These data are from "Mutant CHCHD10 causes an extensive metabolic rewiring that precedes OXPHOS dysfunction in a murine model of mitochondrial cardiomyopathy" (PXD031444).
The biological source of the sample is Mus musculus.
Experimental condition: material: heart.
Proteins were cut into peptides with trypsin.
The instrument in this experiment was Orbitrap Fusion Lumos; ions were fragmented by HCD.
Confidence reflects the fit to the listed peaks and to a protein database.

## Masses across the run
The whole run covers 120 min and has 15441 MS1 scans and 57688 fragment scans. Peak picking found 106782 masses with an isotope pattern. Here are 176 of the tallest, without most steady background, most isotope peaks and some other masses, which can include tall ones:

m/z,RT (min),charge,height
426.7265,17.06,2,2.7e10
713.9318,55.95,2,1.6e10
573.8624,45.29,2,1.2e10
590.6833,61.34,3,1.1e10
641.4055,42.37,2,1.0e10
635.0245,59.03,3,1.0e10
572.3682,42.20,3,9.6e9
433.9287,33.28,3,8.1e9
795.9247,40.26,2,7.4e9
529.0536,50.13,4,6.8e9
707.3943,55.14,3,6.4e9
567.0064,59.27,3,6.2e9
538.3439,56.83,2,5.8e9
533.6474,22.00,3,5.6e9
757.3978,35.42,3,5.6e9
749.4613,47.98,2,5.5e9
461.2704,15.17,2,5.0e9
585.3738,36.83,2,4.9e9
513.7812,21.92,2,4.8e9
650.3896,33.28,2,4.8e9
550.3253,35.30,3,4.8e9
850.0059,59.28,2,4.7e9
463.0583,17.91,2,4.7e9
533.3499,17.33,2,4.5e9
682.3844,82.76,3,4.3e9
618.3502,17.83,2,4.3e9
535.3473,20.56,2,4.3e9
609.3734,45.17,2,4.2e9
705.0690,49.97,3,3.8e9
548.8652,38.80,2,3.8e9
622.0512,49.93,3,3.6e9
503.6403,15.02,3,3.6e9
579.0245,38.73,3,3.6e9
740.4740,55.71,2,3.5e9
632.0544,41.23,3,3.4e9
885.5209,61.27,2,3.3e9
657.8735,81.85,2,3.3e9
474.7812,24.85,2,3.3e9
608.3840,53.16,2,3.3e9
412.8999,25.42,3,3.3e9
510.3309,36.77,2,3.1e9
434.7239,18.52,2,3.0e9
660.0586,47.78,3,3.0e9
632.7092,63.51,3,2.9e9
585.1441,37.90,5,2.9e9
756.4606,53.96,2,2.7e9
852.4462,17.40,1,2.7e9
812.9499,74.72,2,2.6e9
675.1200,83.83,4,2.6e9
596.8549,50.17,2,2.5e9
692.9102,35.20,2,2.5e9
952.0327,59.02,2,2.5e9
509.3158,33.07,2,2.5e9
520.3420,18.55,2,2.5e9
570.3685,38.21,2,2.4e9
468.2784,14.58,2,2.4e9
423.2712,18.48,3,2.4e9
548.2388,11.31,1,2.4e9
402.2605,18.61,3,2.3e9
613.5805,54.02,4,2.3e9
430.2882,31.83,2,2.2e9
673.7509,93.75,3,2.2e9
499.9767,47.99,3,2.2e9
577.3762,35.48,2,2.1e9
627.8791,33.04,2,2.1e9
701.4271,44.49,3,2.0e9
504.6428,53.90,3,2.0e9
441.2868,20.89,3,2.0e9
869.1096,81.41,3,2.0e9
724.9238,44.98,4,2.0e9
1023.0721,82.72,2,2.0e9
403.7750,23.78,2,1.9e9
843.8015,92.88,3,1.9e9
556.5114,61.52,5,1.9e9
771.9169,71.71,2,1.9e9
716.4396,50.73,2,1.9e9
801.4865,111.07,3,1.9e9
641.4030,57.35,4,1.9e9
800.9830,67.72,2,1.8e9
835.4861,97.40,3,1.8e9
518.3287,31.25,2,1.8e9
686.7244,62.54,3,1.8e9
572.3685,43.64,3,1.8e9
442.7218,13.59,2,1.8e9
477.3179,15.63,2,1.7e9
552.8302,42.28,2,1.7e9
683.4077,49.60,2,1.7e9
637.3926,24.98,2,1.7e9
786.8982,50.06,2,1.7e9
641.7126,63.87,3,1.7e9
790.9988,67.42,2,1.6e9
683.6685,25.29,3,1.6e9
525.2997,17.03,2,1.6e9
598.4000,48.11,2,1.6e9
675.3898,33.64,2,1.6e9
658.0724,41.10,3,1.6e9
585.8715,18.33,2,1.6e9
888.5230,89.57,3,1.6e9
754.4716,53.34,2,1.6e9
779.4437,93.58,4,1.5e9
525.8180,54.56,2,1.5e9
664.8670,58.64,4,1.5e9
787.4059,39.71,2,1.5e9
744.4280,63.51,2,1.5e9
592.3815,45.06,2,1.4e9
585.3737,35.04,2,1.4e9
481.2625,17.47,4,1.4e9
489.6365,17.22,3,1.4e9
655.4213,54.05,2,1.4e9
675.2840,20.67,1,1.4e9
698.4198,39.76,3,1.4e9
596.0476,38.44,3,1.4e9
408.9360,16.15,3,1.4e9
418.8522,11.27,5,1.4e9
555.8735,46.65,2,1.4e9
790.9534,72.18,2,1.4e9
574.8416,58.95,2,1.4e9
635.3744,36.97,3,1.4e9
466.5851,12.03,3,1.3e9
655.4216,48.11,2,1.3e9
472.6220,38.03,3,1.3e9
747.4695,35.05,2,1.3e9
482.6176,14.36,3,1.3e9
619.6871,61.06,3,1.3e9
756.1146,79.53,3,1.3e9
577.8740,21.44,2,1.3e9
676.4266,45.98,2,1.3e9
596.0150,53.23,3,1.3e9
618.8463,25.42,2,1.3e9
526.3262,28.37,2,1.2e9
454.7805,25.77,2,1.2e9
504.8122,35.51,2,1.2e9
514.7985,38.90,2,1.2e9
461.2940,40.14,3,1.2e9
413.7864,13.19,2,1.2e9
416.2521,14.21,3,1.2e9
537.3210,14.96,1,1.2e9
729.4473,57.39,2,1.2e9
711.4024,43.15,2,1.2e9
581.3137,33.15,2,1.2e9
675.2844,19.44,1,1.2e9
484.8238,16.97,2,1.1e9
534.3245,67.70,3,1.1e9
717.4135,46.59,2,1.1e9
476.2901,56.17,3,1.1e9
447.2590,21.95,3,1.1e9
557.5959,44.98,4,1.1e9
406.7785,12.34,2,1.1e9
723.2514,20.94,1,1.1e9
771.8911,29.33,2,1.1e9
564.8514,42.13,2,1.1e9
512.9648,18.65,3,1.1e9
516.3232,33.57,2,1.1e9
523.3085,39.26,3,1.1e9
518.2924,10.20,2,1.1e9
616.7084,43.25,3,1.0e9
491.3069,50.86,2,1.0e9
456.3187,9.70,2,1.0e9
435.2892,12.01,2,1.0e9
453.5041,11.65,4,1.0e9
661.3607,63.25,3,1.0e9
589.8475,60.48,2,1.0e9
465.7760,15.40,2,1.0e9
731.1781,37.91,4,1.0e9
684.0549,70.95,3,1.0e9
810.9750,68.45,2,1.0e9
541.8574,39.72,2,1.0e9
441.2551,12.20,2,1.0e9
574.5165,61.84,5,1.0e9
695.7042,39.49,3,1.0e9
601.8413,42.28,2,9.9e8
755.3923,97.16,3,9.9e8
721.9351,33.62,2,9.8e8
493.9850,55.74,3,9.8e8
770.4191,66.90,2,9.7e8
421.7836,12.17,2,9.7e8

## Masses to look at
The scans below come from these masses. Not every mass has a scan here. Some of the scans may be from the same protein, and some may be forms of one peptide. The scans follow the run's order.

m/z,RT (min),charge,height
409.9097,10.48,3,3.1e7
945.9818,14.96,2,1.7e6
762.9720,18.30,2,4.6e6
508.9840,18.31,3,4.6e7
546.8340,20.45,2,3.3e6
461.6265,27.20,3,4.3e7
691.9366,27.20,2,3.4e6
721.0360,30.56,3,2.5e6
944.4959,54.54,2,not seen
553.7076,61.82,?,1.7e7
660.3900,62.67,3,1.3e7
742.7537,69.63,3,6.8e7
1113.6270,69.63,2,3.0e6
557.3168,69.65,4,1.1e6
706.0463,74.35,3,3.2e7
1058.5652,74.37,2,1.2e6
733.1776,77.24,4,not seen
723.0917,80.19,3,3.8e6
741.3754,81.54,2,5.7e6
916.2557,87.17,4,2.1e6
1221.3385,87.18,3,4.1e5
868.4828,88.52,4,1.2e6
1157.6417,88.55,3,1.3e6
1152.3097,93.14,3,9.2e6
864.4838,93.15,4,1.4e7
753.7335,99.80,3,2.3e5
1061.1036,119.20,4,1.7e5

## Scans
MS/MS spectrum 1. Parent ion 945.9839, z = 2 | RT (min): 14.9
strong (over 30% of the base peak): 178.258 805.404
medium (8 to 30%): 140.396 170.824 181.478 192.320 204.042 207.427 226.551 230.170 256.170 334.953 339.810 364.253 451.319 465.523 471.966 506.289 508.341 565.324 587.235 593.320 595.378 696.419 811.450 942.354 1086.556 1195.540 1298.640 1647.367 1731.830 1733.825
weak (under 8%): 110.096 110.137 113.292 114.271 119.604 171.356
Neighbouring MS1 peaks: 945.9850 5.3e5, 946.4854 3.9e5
Fragment ions: 451.319 -> y1 +K[TMTpro] | 508.341 -> y2 +G | 595.378 -> y3 +S | 696.419 -> y4 +T | 811.450 -> y5 +D | 1086.556 -> y8 +SST | 1298.640 -> y10 +PD | 506.289 -> b2 +[TMTpro]-SN | 593.320 -> b3 +S | 805.404 -> b5 +PD | 1195.540 -> b9 | 364.253 -> a1 | 565.324 -> a3
Peptide matches: {"[TMTpro]-SNSPDSSTDTSGK[TMTpro]": 0.99}

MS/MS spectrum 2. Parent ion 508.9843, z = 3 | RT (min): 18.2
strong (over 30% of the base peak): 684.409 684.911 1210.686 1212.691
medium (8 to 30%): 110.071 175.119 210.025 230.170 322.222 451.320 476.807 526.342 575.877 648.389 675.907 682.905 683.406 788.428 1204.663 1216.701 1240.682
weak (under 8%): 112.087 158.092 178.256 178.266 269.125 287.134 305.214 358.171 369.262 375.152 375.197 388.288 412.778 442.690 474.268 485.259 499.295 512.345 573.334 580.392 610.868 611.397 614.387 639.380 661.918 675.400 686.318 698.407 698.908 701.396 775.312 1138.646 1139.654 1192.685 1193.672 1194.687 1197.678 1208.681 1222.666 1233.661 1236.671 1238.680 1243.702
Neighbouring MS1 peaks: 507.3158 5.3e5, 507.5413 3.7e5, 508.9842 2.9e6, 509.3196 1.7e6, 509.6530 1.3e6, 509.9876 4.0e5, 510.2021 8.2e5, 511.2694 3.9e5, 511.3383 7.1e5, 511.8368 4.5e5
Fragment ions: 175.119 -> y1 +R | 375.197 -> y3 +AE | 474.268 -> y4 +V | 573.334 -> y5 +V | 701.396 -> y6 +Q | 788.428 -> y7 +S | 369.262 -> b1(2+) +[TMTpro]-K[TMTpro] | 412.778 -> b2(2+) +S | 476.807 -> b3(2+) +Q | 526.342 -> b4(2+) +V | 575.877 -> b5(2+) +V | 611.397 -> b6(2+) +A | 158.092 -> y1-NH3 | 287.134 -> y2-NH3 | 358.171 -> y3-NH3 | 112.087 -> immonium R-NH3 | 305.214 -> intact tag
Peptide matches: {"[TMTpro]-K[TMTpro]SQVVAER": 0.99}

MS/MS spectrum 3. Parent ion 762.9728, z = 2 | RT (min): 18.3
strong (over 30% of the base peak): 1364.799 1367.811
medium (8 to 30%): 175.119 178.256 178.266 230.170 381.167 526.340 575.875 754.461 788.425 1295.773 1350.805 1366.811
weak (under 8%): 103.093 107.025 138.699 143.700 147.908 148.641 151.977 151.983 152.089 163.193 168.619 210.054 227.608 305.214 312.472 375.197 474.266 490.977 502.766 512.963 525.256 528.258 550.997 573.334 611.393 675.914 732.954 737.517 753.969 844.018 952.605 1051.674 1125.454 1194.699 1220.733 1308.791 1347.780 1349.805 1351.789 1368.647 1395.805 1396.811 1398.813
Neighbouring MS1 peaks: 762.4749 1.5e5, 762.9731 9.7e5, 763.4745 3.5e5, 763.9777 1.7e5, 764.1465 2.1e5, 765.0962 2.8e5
The same neutral mass as scan 2, at another charge and at about the same time. Shared peaks include that scan's b4(2+), b5(2+), b6(2+), y1, y3, y4, y5 and y7.
Fragment ions: 175.119 -> y1 +R | 375.197 -> y3 +AE | 474.266 -> y4 +V | 573.334 -> y5 +V | 788.425 -> y7 +SQ | 737.517 -> b1 +[TMTpro]-K[TMTpro] | 952.605 -> b3 +SQ | 1051.674 -> b4 +V | 526.340 -> b4(2+) | 575.875 -> b5(2+) +V | 611.393 -> b6(2+) +A | 675.914 -> b7(2+) +E | 753.969 -> parent-H2O(2+) | 754.461 -> parent-NH3(2+) | 305.214 -> intact tag
Peptide matches: {"[TMTpro]-K[TMTpro]SQVVAER": 0.99}

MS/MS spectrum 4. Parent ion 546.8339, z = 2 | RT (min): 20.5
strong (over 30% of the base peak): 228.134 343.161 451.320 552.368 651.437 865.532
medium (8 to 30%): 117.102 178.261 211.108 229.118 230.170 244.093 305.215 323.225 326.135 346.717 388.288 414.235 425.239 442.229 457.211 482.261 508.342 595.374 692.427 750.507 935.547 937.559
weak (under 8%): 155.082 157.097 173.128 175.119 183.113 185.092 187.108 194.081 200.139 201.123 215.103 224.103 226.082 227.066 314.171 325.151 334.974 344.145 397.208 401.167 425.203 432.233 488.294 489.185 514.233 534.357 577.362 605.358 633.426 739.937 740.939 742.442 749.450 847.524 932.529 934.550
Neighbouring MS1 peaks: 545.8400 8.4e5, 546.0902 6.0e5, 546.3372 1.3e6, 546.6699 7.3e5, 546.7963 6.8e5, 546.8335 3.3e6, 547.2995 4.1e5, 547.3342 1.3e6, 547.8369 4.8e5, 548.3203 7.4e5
Fragment ions: 451.320 -> y1 +K[TMTpro] | 552.368 -> y2 +T | 651.437 -> y3 +V | 750.507 -> y4 +V | 865.532 -> y5 +D | 228.134 -> b2 +VQ | 343.161 -> b3 +D | 442.229 -> b4 +V | 534.357 -> y2-H2O | 633.426 -> y3-H2O | 847.524 -> y5-H2O | 488.294 -> y6-H2O(2+) | 211.108 -> b2-NH3 | 325.151 -> b3-H2O | 326.135 -> b3-NH3 | 425.203 -> b4-NH3 | 200.139 -> a2 | 414.235 -> a4 | 173.128 -> int. VT-CO | 183.113 -> int. VT-H2O | 187.108 -> int. DV-CO | 201.123 -> int. VT | 215.103 -> int. DV | 244.093 -> int. QD | 314.171 -> int. DVV | 305.215 -> intact tag
Peptide matches: {"VQDVVTK[TMTpro]": 0.99}

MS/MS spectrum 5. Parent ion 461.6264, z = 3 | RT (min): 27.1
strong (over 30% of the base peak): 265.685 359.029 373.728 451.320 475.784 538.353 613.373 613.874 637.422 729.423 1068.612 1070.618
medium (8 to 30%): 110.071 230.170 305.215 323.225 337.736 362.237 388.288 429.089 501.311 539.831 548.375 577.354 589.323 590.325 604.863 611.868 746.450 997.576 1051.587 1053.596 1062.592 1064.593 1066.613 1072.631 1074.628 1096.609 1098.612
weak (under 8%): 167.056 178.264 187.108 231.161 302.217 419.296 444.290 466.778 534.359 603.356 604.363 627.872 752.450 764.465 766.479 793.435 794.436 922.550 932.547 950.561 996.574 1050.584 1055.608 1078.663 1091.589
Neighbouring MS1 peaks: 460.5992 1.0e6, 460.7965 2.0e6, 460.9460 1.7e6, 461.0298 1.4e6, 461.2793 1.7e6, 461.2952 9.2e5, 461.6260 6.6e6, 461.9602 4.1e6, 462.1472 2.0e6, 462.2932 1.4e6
Fragment ions: 451.320 -> y1 +K[TMTpro] | 538.353 -> y2 +S | 637.422 -> y3 +V | 752.450 -> y4 +D | 922.550 -> y6 +GL | 231.161 -> b1(2+) +[TMTpro]-R | 746.450 -> b4 +GLD | 373.728 -> b4(2+) | 932.547 -> b6 +VS | 466.778 -> b6(2+) | 501.311 -> b2-NH3 | 729.423 -> b4-NH3 | 305.215 -> intact tag
Peptide matches: {"[TMTpro]-RGLDVSK[TMTpro]": 0.50, "[TMTpro]-RGIDVSK[TMTpro]": 0.50}

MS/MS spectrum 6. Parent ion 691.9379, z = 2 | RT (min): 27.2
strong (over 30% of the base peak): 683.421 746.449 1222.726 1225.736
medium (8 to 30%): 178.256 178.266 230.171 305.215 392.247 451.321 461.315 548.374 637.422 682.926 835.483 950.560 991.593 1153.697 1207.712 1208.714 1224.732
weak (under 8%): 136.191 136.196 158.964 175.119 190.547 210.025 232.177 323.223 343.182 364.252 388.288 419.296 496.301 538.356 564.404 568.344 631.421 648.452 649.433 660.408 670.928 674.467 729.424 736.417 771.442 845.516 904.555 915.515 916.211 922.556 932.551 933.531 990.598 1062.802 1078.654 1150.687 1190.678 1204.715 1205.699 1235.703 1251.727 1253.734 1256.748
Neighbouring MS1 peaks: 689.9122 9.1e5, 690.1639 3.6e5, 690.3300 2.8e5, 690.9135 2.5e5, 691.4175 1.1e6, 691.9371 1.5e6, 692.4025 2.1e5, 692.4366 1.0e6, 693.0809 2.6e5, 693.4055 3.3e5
Fragment ions: 451.321 -> y1 +K[TMTpro] | 538.356 -> y2 +S | 637.422 -> y3 +V | 922.556 -> y6 +GLD | 461.315 -> b1 +[TMTpro]-R | 631.421 -> b3 +GL | 746.449 -> b4 +D | 845.516 -> b5 +V | 932.551 -> b6 +S | 729.424 -> b4-NH3 | 915.515 -> b6-NH3 | 904.555 -> a6 | 682.926 -> parent-H2O(2+) | 683.421 -> parent-NH3(2+) | 305.215 -> intact tag
Peptide matches: {"[TMTpro]-RGLDVSK[TMTpro]": 0.50, "[TMTpro]-RGIDVSK[TMTpro]": 0.50}

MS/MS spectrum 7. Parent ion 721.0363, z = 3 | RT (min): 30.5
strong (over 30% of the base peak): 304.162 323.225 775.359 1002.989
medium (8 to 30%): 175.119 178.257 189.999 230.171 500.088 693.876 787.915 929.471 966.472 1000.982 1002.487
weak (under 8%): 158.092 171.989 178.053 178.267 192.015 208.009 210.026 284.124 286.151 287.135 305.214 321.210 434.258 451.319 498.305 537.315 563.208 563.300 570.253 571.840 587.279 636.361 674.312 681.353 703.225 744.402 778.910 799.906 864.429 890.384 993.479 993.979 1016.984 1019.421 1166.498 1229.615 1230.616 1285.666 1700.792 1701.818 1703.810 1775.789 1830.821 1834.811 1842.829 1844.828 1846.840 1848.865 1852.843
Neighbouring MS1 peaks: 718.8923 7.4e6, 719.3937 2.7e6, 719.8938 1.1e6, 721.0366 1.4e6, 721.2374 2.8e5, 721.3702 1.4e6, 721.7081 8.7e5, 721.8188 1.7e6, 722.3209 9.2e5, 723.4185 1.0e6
Fragment ions: 175.119 -> y1 +R | 304.162 -> y2 +E | 587.279 -> y5 +PAD | 674.312 -> y6 +S | 775.359 -> y7 +T | 890.384 -> y8 +D | 1019.421 -> y9 +E | 1166.498 -> y10 +F | 799.906 -> y11(2+) +K[TMTpro] | 864.429 -> y12(2+) +E | 434.258 -> b1 +[TMTpro]-E | 563.300 -> b2 +E | 498.305 -> b3(2+) +K[TMTpro] | 571.840 -> b4(2+) +F | 636.361 -> b5(2+) +E | 693.876 -> b6(2+) +D | 744.402 -> b7(2+) +T | 787.915 -> b8(2+) +S | 929.471 -> b11(2+) +PAD | 158.092 -> y1-NH3 | 286.151 -> y2-H2O | 287.135 -> y2-NH3 | 570.253 -> y5-NH3 | 778.910 -> b8-H2O(2+) | 284.124 -> int. PAD | 305.214 -> intact tag
Peptide matches: {"[TMTpro]-EEK[TMTpro]FEDTSPADER": 0.99}

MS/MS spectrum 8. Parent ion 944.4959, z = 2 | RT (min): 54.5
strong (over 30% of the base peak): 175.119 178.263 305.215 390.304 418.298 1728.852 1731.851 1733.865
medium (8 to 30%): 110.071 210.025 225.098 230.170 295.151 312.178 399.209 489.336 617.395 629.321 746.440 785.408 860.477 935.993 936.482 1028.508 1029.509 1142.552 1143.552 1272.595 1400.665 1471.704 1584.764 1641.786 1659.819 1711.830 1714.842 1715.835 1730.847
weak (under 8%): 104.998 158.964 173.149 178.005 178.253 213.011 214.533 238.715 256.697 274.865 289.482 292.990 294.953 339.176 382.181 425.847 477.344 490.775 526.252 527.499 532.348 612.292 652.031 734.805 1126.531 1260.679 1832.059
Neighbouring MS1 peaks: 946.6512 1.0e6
Fragment ions: 175.119 -> y1 +R | 312.178 -> y2 +H | 399.209 -> y3 +S | 629.321 -> y5 +MV | 785.408 -> y7 +GV | 1028.508 -> y9 +GW | 1142.552 -> y10 +N | 418.298 -> b1 +[TMTpro]-L | 489.336 -> b2 +A | 617.395 -> b3 +Q | 746.440 -> b4 +E | 860.477 -> b5 +N | 295.151 -> y2-NH3 | 382.181 -> y3-NH3 | 612.292 -> y5-NH3 | 390.304 -> a1 | 110.071 -> immonium H | 305.215 -> intact tag
Peptide matches: {"[TMTpro]-LAQENGWGVMVSHR": 0.99}

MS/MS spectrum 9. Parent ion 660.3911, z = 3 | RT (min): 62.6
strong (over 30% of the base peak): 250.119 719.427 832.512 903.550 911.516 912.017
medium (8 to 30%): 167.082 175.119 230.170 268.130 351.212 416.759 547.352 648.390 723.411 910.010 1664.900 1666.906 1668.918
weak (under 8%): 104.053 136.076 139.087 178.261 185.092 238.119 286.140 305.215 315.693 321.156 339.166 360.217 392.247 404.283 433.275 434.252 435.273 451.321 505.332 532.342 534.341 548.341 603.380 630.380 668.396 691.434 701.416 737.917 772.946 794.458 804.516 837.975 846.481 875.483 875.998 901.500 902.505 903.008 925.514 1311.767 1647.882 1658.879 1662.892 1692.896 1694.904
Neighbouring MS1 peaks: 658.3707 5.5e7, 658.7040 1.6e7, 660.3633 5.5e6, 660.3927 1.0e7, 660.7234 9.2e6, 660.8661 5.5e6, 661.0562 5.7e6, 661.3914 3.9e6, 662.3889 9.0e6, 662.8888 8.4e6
Fragment ions: 175.119 -> y1 +R | 435.273 -> y3 +FI | 534.341 -> y4 +V | 548.341 -> y6(2+) +K[TMTpro]E | 1311.767 -> y8 +SE | 737.917 -> y9(2+) +Y | 794.458 -> y10(2+) +L | 392.247 -> b1 +[TMTpro]-S | 505.332 -> b2 +L | 668.396 -> b3 +Y | 723.411 -> b7(2+) | 772.946 -> b8(2+) +V | 846.481 -> b9(2+) +F | 837.975 -> b9-NH3(2+) | 136.076 -> immonium Y | 305.215 -> intact tag
Peptide matches: {"[TMTpro]-SLYSEK[TMTpro]EVFIR": 0.90}

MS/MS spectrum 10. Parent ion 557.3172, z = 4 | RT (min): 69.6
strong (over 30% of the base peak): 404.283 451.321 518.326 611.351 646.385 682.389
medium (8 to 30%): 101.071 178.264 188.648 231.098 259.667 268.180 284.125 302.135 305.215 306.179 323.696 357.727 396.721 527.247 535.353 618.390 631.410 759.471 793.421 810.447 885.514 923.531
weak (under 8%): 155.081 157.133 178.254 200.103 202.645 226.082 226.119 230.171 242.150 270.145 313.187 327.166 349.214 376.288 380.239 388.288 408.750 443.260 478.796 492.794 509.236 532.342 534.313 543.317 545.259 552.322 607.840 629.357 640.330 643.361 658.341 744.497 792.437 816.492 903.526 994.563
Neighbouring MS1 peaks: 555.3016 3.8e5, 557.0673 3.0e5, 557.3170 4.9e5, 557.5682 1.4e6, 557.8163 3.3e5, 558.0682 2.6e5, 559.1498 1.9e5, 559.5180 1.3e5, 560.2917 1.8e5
Fragment ions: 451.321 -> y1 +K[TMTpro] | 611.351 -> y2 +C[Carbamidomethyl] | 306.179 -> y2(2+) | 682.389 -> y3 +A | 810.447 -> y4 +Q | 923.531 -> y5 +I | 994.563 -> y6 +A | 404.283 -> b1 +[TMTpro]-V | 518.326 -> b2 +N | 646.385 -> b3 +Q | 759.471 -> b4 +I | 816.492 -> b5 +G | 903.526 -> b6 +S | 792.437 -> y4-H2O | 793.421 -> y4-NH3 | 629.357 -> b3-NH3 | 885.514 -> b6-H2O | 376.288 -> a1 | 618.390 -> a3 | 200.103 -> int. QA | 231.098 -> int. TE | 242.150 -> int. QI | 284.125 -> int. TEA-H2O | 302.135 -> int. TEA | 313.187 -> int. AIQ | 101.071 -> immonium Q | 305.215 -> intact tag
Peptide matches: {"[TMTpro]-VNQIGSVTEAIQAC[Carbamidomethyl]K[TMTpro]": 0.99}

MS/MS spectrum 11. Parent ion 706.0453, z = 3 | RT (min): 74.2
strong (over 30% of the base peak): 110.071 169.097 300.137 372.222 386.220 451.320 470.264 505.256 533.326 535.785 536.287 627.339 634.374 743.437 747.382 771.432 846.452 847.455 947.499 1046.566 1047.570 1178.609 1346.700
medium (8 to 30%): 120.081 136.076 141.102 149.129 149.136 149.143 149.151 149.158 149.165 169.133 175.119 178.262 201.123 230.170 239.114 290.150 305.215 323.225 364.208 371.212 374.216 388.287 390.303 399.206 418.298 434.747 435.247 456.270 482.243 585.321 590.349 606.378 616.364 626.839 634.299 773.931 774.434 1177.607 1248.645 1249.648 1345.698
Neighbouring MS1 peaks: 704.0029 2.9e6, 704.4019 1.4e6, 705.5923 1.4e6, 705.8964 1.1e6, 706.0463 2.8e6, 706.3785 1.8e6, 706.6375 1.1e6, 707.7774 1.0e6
Fragment ions: 175.119 -> y1 +R | 374.216 -> y4 +GAA | 505.256 -> y5 +M | 634.299 -> y6 +E | 747.382 -> y7 +L | 846.452 -> y8 +V | 947.499 -> y9 +T | 1046.566 -> y10 +V | 1177.607 -> y11 +M | 1248.645 -> y12 +A | 1345.698 -> y13 +P | 418.298 -> b1 +[TMTpro]-L | 533.326 -> b2 +D | 634.374 -> b3 +T | 771.432 -> b4 +H | 386.220 -> b4(2+) | 434.747 -> b5(2+) +P | 470.264 -> b6(2+) +A | 535.785 -> b7(2+) +M | 585.321 -> b8(2+) +V | 616.364 -> b3-H2O | 626.839 -> b9-H2O(2+) | 390.303 -> a1 | 606.378 -> a3 | 743.437 -> a4 | 141.102 -> int. PA-CO | 169.097 -> int. PA | 201.123 -> int. VT | 239.114 -> int. TH | 300.137 -> int. PAM | 399.206 -> int. PAMV | 110.071 -> immonium H | 305.215 -> intact tag | 536.287 -> b7(2+) isotope | 847.455 -> y8 isotope | 1047.570 -> y10 isotope | 1249.648 -> y12 isotope
Peptide matches: {"[TMTpro]-LDTHPAMVTVLEMGAAR": 0.99}

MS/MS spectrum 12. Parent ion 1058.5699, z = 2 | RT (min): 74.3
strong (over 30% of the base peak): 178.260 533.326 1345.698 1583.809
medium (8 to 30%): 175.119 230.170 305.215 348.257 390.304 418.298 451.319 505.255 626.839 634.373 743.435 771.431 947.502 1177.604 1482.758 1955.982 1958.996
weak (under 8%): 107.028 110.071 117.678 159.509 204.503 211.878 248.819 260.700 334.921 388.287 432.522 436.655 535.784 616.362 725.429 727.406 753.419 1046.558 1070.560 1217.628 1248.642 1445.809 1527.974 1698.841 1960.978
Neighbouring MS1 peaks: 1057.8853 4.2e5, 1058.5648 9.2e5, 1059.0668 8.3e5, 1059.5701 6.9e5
The same neutral mass as scan 11, in a different charge state and at about the same time. The peaks in common include that scan's b4, y1, y5, y9, y10, y11, y12 and y13.
Fragment ions: 175.119 -> y1 +R | 505.255 -> y5 | 947.502 -> y9 | 1046.558 -> y10 +V | 1177.604 -> y11 +M | 1248.642 -> y12 +A | 1345.698 -> y13 +P | 1482.758 -> y14 +H | 1583.809 -> y15 +T | 1698.841 -> y16 +D | 418.298 -> b1 +[TMTpro]-L | 533.326 -> b2 +D | 634.373 -> b3 +T | 771.431 -> b4 +H | 1070.560 -> b7 +PAM | 616.362 -> b3-H2O | 753.419 -> b4-H2O | 626.839 -> b9-H2O(2+) | 390.304 -> a1 | 743.435 -> a4 | 110.071 -> immonium H | 305.215 -> intact tag
Peptide matches: {"[TMTpro]-LDTHPAMVTVLEMGAAR": 0.99}

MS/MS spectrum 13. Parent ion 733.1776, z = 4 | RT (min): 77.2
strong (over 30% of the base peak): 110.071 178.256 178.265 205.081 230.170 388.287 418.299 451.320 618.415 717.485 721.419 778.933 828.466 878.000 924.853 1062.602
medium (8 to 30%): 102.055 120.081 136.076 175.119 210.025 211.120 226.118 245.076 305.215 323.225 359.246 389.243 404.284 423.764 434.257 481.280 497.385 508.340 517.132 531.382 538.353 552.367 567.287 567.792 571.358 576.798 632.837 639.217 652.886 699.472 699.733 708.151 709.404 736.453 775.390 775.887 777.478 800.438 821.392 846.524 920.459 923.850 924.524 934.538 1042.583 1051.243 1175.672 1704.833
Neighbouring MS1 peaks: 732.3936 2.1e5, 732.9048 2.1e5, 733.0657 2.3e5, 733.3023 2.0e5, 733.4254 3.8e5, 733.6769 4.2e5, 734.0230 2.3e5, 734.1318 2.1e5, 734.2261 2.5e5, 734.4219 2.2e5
Fragment ions: 451.320 -> y1 +K[TMTpro] | 709.404 -> y3 +EE | 571.358 -> y4(2+) +K[TMTpro] | 652.886 -> y5(2+) +Y | 721.419 -> y6(2+) +H | 481.280 -> y6(3+) | 778.933 -> y7(2+) +D | 828.466 -> y8(2+) +V | 878.000 -> y9(2+) +V | 934.538 -> y10(2+) +I | 1042.583 -> y12(2+) +TD | 800.438 -> y15(3+) +SVE | 418.299 -> b1 +[TMTpro]-L | 531.382 -> b2 +I | 618.415 -> b3 +S | 717.485 -> b4 +V | 846.524 -> b5 +E | 1062.602 -> b7 +TD | 1175.672 -> b8 +I | 699.472 -> b4-H2O | 102.055 -> immonium E | 110.071 -> immonium H | 136.076 -> immonium Y | 305.215 -> intact tag
Peptide matches: {"[TMTpro]-LISVETDIVVDHYK[TMTpro]EEK[TMTpro]": 0.99}

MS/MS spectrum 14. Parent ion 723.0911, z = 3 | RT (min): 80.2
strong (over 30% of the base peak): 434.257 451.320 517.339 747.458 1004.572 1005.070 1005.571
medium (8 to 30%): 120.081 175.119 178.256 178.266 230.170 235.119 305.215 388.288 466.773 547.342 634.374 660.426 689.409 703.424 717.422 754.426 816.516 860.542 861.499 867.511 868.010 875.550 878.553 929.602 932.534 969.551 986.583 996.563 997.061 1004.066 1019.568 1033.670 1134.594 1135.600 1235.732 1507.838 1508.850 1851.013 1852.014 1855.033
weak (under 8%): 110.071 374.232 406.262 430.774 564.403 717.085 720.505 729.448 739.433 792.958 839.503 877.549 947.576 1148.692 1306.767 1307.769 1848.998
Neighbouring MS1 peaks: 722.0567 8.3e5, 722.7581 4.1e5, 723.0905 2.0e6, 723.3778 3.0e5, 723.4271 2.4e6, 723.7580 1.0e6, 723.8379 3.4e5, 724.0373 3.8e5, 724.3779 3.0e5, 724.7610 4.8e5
Fragment ions: 175.119 -> y1 +R | 720.505 -> y3 +K[TMTpro]L | 1033.670 -> y6 +ALE | 517.339 -> y6(2+) | 1148.692 -> y7 +D | 1235.732 -> y8 +S | 1306.767 -> y9 +A | 1507.838 -> y11 +SN | 754.426 -> y11(2+) | 867.511 -> y13(2+) +LI | 434.257 -> b1 +[TMTpro]-E | 547.342 -> b2 +L | 660.426 -> b3 +I | 747.458 -> b4 +S | 861.499 -> b5 +N | 932.534 -> b6 +A | 1019.568 -> b7 +S | 1134.594 -> b8 +D | 729.448 -> b4-H2O | 406.262 -> a1 | 717.085 -> parent-H2O(3+) | 717.422 -> parent-NH3(3+) | 305.215 -> intact tag | 868.010 -> y13(2+) isotope | 1135.600 -> b8 isotope | 1307.769 -> y9 isotope | 1508.850 -> y11 isotope
Peptide matches: {"[TMTpro]-ELISNASDALEK[TMTpro]LR": 0.99}

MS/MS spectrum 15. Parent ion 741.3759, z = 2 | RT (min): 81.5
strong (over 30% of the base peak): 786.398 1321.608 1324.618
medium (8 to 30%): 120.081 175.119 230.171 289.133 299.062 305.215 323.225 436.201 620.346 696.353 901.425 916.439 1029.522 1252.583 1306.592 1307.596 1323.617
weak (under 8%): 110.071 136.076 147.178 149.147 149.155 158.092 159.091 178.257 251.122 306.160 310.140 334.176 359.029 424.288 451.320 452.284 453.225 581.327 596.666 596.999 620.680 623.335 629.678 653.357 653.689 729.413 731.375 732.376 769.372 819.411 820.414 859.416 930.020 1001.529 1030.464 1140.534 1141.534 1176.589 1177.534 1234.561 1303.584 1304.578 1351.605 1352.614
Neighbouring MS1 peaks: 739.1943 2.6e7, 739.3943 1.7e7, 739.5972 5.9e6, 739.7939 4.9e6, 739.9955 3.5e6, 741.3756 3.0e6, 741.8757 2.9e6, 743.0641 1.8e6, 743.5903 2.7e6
Fragment ions: 175.119 -> y1 +R | 306.160 -> y2 +M | 453.225 -> y3 +F | 623.335 -> y5 +GL | 786.398 -> y6 +Y | 901.425 -> y7 +D | 1030.464 -> y8 +E | 452.284 -> b1 +[TMTpro]-F | 581.327 -> b2 +E | 696.353 -> b3 +D | 859.416 -> b4 +Y | 916.439 -> b5 +G | 1029.522 -> b6 +L | 1176.589 -> b7 +F | 158.092 -> y1-NH3 | 289.133 -> y2-NH3 | 436.201 -> y3-NH3 | 769.372 -> y6-NH3 | 424.288 -> a1 | 1001.529 -> a6 | 732.376 -> parent-H2O(2+) | 334.176 -> int. YGL | 120.081 -> immonium F | 136.076 -> immonium Y | 305.215 -> intact tag
Peptide matches: {"[TMTpro]-FEDYGLFMR": 0.99}

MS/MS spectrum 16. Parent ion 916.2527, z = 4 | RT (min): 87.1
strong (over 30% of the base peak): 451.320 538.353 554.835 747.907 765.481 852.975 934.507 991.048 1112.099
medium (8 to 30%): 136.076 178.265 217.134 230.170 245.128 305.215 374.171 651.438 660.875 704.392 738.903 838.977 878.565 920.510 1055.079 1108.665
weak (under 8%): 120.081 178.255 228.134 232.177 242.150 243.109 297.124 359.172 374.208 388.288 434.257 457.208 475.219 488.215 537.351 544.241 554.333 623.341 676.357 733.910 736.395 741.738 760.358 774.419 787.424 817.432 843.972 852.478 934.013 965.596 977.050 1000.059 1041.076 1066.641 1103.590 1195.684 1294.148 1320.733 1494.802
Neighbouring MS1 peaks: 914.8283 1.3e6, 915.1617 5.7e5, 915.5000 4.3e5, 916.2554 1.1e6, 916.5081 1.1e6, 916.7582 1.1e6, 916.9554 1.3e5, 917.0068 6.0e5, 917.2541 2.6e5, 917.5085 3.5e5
Fragment ions: 451.320 -> y1 +K[TMTpro] | 538.353 -> y2 +S | 651.438 -> y3 +I | 765.481 -> y4 +N | 878.565 -> y5 +L | 965.596 -> y6 +S | 1066.641 -> y7 +T | 1195.684 -> y8 +E | 434.257 -> b1 +[TMTpro]-E | 676.357 -> b3 +QN | 1108.665 -> b4 +K[TMTpro] | 554.835 -> b4(2+) | 1320.733 -> b6 +PD | 660.875 -> b6(2+) | 704.392 -> b7(2+) +S | 1494.802 -> b8 +S | 747.907 -> b8(2+) | 852.975 -> b10(2+) +PL | 934.507 -> b11(2+) +Y | 991.048 -> b12(2+) +I | 1055.079 -> b13(2+) +Q | 1112.099 -> b14(2+) +N | 738.903 -> b8-H2O(2+) | 787.424 -> b9-H2O(2+) | 843.972 -> b10-H2O(2+) | 1103.590 -> b14-NH3(2+) | 217.134 -> int. PF-CO | 228.134 -> int. LN | 242.150 -> int. IQ | 243.109 -> int. QN | 245.128 -> int. PF | 359.172 -> int. NPF | 374.171 -> int. PFE | 374.208 -> int. PLY | 475.219 -> int. PFET | 488.215 -> int. NPFE | 120.081 -> immonium F | 136.076 -> immonium Y | 305.215 -> intact tag
Peptide matches: {"[TMTpro]-EQNK[TMTpro]PDSSPLYIQNPFETSLNISK[TMTpro]": 0.99}

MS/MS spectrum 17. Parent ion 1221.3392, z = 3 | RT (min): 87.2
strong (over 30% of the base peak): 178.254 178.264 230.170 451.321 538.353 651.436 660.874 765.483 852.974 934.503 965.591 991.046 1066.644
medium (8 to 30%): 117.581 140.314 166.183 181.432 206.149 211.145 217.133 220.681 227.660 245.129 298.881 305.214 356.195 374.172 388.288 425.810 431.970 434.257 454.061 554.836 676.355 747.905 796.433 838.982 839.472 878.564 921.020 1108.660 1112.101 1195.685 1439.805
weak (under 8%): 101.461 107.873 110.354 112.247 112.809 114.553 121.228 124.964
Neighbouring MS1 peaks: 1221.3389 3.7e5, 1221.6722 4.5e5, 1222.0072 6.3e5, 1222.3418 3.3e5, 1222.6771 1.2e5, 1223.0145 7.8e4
The same neutral mass as scan 16, in a different charge state and at about the same time. The peaks in common include scan 16's y1, y2, y3, y4, y5, y6, y7 and y8.
Fragment ions: 451.321 -> y1 +K[TMTpro] | 538.353 -> y2 +S | 651.436 -> y3 +I | 765.483 -> y4 +N | 878.564 -> y5 +L | 965.591 -> y6 +S | 1066.644 -> y7 +T | 1195.685 -> y8 +E | 1439.805 -> y10 +PF | 434.257 -> b1 +[TMTpro]-E | 676.355 -> b3 +QN | 1108.660 -> b4 +K[TMTpro] | 554.836 -> b4(2+) | 660.874 -> b6(2+) +PD | 747.905 -> b8(2+) +SS | 796.433 -> b9(2+) +P | 852.974 -> b10(2+) +L | 934.503 -> b11(2+) +Y | 991.046 -> b12(2+) +I | 1112.101 -> b14(2+) +QN | 211.145 -> int. PL | 217.133 -> int. PF-CO | 245.129 -> int. PF | 356.195 -> int. IQN | 374.172 -> int. PFE | 305.214 -> intact tag
Peptide matches: {"[TMTpro]-EQNK[TMTpro]PDSSPLYIQNPFETSLNISK[TMTpro]": 0.99}

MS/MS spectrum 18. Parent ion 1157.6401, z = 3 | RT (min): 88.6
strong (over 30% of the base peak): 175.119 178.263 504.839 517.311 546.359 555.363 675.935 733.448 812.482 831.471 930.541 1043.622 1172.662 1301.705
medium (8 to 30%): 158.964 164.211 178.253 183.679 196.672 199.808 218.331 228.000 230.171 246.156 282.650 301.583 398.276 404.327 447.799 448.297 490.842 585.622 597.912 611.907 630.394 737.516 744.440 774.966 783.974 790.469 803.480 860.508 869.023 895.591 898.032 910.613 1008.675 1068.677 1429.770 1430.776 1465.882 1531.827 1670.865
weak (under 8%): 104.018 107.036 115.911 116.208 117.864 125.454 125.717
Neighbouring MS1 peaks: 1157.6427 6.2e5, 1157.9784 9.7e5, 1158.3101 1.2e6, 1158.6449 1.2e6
Fragment ions: 175.119 -> y1 +R | 246.156 -> y2 +A | 517.311 -> y5 +GTI | 630.394 -> y6 +L | 744.440 -> y7 +N | 831.471 -> y8 +S | 930.541 -> y9 +V | 1043.622 -> y10 +L | 1172.662 -> y11 +E | 1301.705 -> y12 +E | 1429.770 -> y13 +Q | 737.516 -> b1 +[TMTpro]-K[TMTpro] | 895.591 -> b3 +GT | 448.297 -> b3(2+) | 1008.675 -> b4 +I | 504.839 -> b4(2+) | 555.363 -> b5(2+) +T | 611.907 -> b6(2+) +I | 675.935 -> b7(2+) +Q | 1465.882 -> b8 +D | 733.448 -> b8(2+) | 783.974 -> b9(2+) +T | 812.482 -> b10(2+) +G | 869.023 -> b11(2+) +I | 1670.865 -> y16-CH4SO | 546.359 -> b5-H2O(2+) | 774.966 -> b9-H2O(2+) | 803.480 -> b10-H2O(2+) | 860.508 -> b11-NH3(2+) | 1430.776 -> y13 isotope
Peptide matches: {"[TMTpro]-K[TMTpro]GTITIQDTGIGM[Oxidation]TQEELVSNLGTIAR": 0.99}

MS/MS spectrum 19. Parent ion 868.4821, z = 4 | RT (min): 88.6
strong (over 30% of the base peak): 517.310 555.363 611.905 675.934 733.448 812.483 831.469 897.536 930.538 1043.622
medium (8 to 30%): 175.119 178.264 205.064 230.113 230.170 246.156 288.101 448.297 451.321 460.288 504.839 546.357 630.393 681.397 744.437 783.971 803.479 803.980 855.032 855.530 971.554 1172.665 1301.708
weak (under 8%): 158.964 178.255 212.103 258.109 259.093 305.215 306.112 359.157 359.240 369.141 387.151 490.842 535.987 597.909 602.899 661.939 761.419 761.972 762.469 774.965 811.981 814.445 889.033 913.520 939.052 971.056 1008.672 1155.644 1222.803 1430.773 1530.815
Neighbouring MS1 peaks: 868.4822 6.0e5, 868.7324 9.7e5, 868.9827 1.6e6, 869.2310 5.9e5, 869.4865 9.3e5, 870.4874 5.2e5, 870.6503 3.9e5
The same neutral mass as scan 18, in a different charge state and at about the same time. Recurring here: scan 18's y5, y6, y7, y8, y9, y10, y11 and y12.
Fragment ions: 175.119 -> y1 +R | 246.156 -> y2 +A | 359.240 -> y3 +I | 460.288 -> y4 +T | 517.310 -> y5 +G | 630.393 -> y6 +L | 744.437 -> y7 +N | 831.469 -> y8 +S | 930.538 -> y9 +V | 1043.622 -> y10 +L | 1172.665 -> y11 +E | 1301.708 -> y12 +E | 1530.815 -> y14 +TQ | 448.297 -> b3(2+) +[TMTpro]-K[TMTpro]GT | 1008.672 -> b4 +I | 504.839 -> b4(2+) | 555.363 -> b5(2+) +T | 1222.803 -> b6 +I | 611.905 -> b6(2+) | 675.934 -> b7(2+) +Q | 733.448 -> b8(2+) +D | 783.971 -> b9(2+) +T | 812.483 -> b10(2+) +G | 897.536 -> b12(2+) +IG | 971.056 -> b13(2+) +M[Oxidation] | 814.445 -> y8-NH3 | 1155.644 -> y11-NH3 | 546.357 -> b5-H2O(2+) | 602.899 -> b6-H2O(2+) | 774.965 -> b9-H2O(2+) | 803.479 -> b10-H2O(2+) | 205.064 -> int. GM[Oxidation] | 212.103 -> int. TQ-H2O | 230.113 -> int. TQ | 258.109 -> int. QE | 259.093 -> int. EE | 288.101 -> int. GM[Oxidation]T-H2O | 306.112 -> int. GM[Oxidation]T | 359.157 -> int. TQE | 369.141 -> int. QEE-H2O | 387.151 -> int. QEE | 305.215 -> intact tag | 803.980 -> b10-H2O(2+) isotope | 971.554 -> b13(2+) isotope
Peptide matches: {"[TMTpro]-K[TMTpro]GTITIQDTGIGM[Oxidation]TQEELVSNLGTIAR": 0.99}

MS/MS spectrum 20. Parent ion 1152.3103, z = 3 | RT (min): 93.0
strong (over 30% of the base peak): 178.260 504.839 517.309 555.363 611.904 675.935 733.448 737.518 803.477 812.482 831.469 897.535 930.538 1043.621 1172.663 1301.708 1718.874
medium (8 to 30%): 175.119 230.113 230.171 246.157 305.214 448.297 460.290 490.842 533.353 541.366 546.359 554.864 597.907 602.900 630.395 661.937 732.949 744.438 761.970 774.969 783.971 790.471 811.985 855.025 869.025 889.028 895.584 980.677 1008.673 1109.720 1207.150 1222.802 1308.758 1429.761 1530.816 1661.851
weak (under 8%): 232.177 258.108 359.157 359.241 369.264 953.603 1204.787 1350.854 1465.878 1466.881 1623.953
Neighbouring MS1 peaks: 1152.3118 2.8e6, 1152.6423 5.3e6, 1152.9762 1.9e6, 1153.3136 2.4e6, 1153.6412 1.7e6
Relative to scan 18, this peptide measures about 15.99 Da lighter. Recurring here: scan 18's y6, y7, y8, y9, y10, y11, y12 and y13.
Fragment ions: 175.119 -> y1 +R | 246.157 -> y2 +A | 359.241 -> y3 +I | 460.290 -> y4 +T | 517.309 -> y5 +G | 630.395 -> y6 +L | 744.438 -> y7 +N | 831.469 -> y8 +S | 930.538 -> y9 +V | 1043.621 -> y10 +L | 1172.663 -> y11 +E | 1301.708 -> y12 +E | 1429.761 -> y13 +Q | 1530.816 -> y14 +T | 1661.851 -> y15 +M | 1718.874 -> y16 +G | 737.518 -> b1 +[TMTpro]-K[TMTpro] | 369.264 -> b1(2+) | 895.584 -> b3 +GT | 448.297 -> b3(2+) | 1008.673 -> b4 +I | 504.839 -> b4(2+) | 1109.720 -> b5 +T | 555.363 -> b5(2+) | 1222.802 -> b6 +I | 611.904 -> b6(2+) | 1350.854 -> b7 +Q | 675.935 -> b7(2+) | 1465.878 -> b8 +D | 733.448 -> b8(2+) | 783.971 -> b9(2+) +T | 1623.953 -> b10 +G | 812.482 -> b10(2+) | 869.025 -> b11(2+) +I | 897.535 -> b12(2+) +G | 546.359 -> b5-H2O(2+) | 1204.787 -> b6-H2O | 602.900 -> b6-H2O(2+) | 774.969 -> b9-H2O(2+) | 803.477 -> b10-H2O(2+) | 889.028 -> b12-NH3(2+) | 980.677 -> a4 | 230.113 -> int. TQ | 258.108 -> int. QE | 359.157 -> int. TQE | 305.214 -> intact tag | 1466.881 -> b8 isotope
Peptide matches: {"[TMTpro]-K[TMTpro]GTITIQDTGIGMTQEELVSNLGTIAR": 0.99}

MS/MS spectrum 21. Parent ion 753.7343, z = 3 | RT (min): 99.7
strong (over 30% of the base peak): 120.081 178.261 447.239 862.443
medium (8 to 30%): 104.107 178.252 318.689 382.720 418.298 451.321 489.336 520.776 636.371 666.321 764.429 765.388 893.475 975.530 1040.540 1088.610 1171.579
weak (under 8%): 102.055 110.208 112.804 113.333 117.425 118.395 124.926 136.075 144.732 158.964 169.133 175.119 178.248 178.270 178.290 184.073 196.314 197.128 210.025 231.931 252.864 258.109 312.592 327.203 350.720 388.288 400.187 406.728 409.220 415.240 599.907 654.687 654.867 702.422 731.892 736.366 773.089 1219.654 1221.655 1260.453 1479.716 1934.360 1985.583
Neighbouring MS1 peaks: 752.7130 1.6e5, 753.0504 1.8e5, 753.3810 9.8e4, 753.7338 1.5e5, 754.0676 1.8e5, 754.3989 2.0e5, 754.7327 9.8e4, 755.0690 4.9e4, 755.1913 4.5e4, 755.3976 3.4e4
Fragment ions: 175.119 -> y1 +R | 409.220 -> y3 +SF | 666.321 -> y6 +GAE | 765.388 -> y7 +V | 862.443 -> y8 +P | 975.530 -> y9 +L | 1088.610 -> y10 +I | 1219.654 -> y11 +M | 418.298 -> b1 +[TMTpro]-L | 489.336 -> b2 +A | 636.371 -> b3 +M[Oxidation] | 764.429 -> b4 +Q | 893.475 -> b5 +E | 1040.540 -> b6 +F | 1171.579 -> b7 +M | 169.133 -> int. PV-CO | 197.128 -> int. PV | 258.109 -> int. QE | 102.055 -> immonium E | 120.081 -> immonium F
Peptide matches: {"[TMTpro]-LAM[Oxidation]QEFMILPVGAESFR": 0.99}

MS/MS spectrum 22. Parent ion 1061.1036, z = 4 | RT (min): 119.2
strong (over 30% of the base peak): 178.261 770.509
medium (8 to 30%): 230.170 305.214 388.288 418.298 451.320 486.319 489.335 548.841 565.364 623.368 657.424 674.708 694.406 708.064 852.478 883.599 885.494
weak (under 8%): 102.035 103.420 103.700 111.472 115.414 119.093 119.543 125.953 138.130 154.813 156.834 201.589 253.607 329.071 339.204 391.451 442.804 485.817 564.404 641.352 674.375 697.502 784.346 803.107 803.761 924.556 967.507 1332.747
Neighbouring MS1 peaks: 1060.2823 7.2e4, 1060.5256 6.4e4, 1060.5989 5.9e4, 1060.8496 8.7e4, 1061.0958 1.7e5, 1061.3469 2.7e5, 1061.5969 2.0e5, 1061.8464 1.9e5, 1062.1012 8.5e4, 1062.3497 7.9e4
Fragment ions: 451.320 -> y1 +K[TMTpro] | 565.364 -> y2 +N | 694.406 -> y3 +E | 852.478 -> y5 +GT | 967.507 -> y6 +D | 418.298 -> b1 +[TMTpro]-I | 489.335 -> b2 +A | 657.424 -> b4 +PA | 770.509 -> b5 +L | 883.599 -> b6 +I | 305.214 -> intact tag
Peptide matches: {"[TMTpro]-IAPALISSGISVVEQEK[TMTpro]LDNLMLELDGTENK[TMTpro] with an M+2 precursor": 0.85}

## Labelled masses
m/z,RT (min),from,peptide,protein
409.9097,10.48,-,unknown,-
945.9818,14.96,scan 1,[TMTpro]-SNSPDSSTDTSGK[TMTpro],Mtpap
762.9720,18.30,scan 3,[TMTpro]-K[TMTpro]SQVVAER,Coro6
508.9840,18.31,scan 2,[TMTpro]-K[TMTpro]SQVVAER,Coro6
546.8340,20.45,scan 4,VQDVVTK[TMTpro],Trap1
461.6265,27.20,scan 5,[TMTpro]-RGLDVSK[TMTpro] (I or L uncertain),Coro6 (or a close relative)
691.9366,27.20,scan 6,[TMTpro]-RGLDVSK[TMTpro] (I or L uncertain),Coro6 (or a close relative)
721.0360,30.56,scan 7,[TMTpro]-EEK[TMTpro]FEDTSPADER,Trap1
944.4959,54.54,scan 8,[TMTpro]-LAQENGWGVMVSHR,Eno2
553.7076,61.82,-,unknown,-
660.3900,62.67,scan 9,[TMTpro]-SLYSEK[TMTpro]EVFIR,Trap1
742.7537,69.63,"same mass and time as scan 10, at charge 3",[TMTpro]-VNQIGSVTEAIQAC[Carbamidomethyl]K[TMTpro],Eno2
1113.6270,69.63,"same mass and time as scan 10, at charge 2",[TMTpro]-VNQIGSVTEAIQAC[Carbamidomethyl]K[TMTpro],Eno2
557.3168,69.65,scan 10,[TMTpro]-VNQIGSVTEAIQAC[Carbamidomethyl]K[TMTpro],Eno2
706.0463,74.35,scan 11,[TMTpro]-LDTHPAMVTVLEMGAAR,Trap1
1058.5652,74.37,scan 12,[TMTpro]-LDTHPAMVTVLEMGAAR,Trap1
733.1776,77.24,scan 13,[TMTpro]-LISVETDIVVDHYK[TMTpro]EEK[TMTpro],Trap1
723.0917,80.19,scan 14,[TMTpro]-ELISNASDALEK[TMTpro]LR,Trap1
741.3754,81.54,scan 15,[TMTpro]-FEDYGLFMR,Trap1
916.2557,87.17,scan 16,[TMTpro]-EQNK[TMTpro]PDSSPLYIQNPFETSLNISK[TMTpro],Mtpap
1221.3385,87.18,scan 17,[TMTpro]-EQNK[TMTpro]PDSSPLYIQNPFETSLNISK[TMTpro],Mtpap
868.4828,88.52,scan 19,[TMTpro]-K[TMTpro]GTITIQDTGIGM[Oxidation]TQEELVSNLGTIAR,Trap1
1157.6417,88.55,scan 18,[TMTpro]-K[TMTpro]GTITIQDTGIGM[Oxidation]TQEELVSNLGTIAR,Trap1
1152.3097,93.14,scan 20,[TMTpro]-K[TMTpro]GTITIQDTGIGMTQEELVSNLGTIAR,Trap1
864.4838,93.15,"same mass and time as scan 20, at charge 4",[TMTpro]-K[TMTpro]GTITIQDTGIGMTQEELVSNLGTIAR,Trap1
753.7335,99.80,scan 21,[TMTpro]-LAM[Oxidation]QEFMILPVGAESFR,Eno2
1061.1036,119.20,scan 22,[TMTpro]-IAPALISSGISVVEQEK[TMTpro]LDNLMLELDGTENK[TMTpro] with an M+2 precursor,Eno2

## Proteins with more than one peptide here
- Scans 1, 16 and 17: 2 peptides of Poly(A) RNA polymerase, mitochondrial (Mtpap, Q9D0D3). These scans cover residues 468-491 and 566-578 of its 585 residues.
- Scans 2, 3, 5 and 6: 2 peptides of Coronin-6 (Coro6, Q920M5). These scans cover residues 206-213 and 324-330 of its 471 residues. 1 of the peptides could also come from a close relative.
- Scans 4, 7, 9, 11, 12, 13, 14, 15, 18, 19 and 20: 8 peptides of Heat shock protein 75 kDa, mitochondrial (Trap1, Q9CQN1). These scans cover residues 106-130, 153-179, 272-278, 443-451, 549-575 and 605-621 of its 706 residues.
- Scans 8, 10, 21 and 22: 4 peptides of Gamma-enolase (Eno2, P17183). These scans cover residues 73-103, 163-179 and 344-372 of its 434 residues.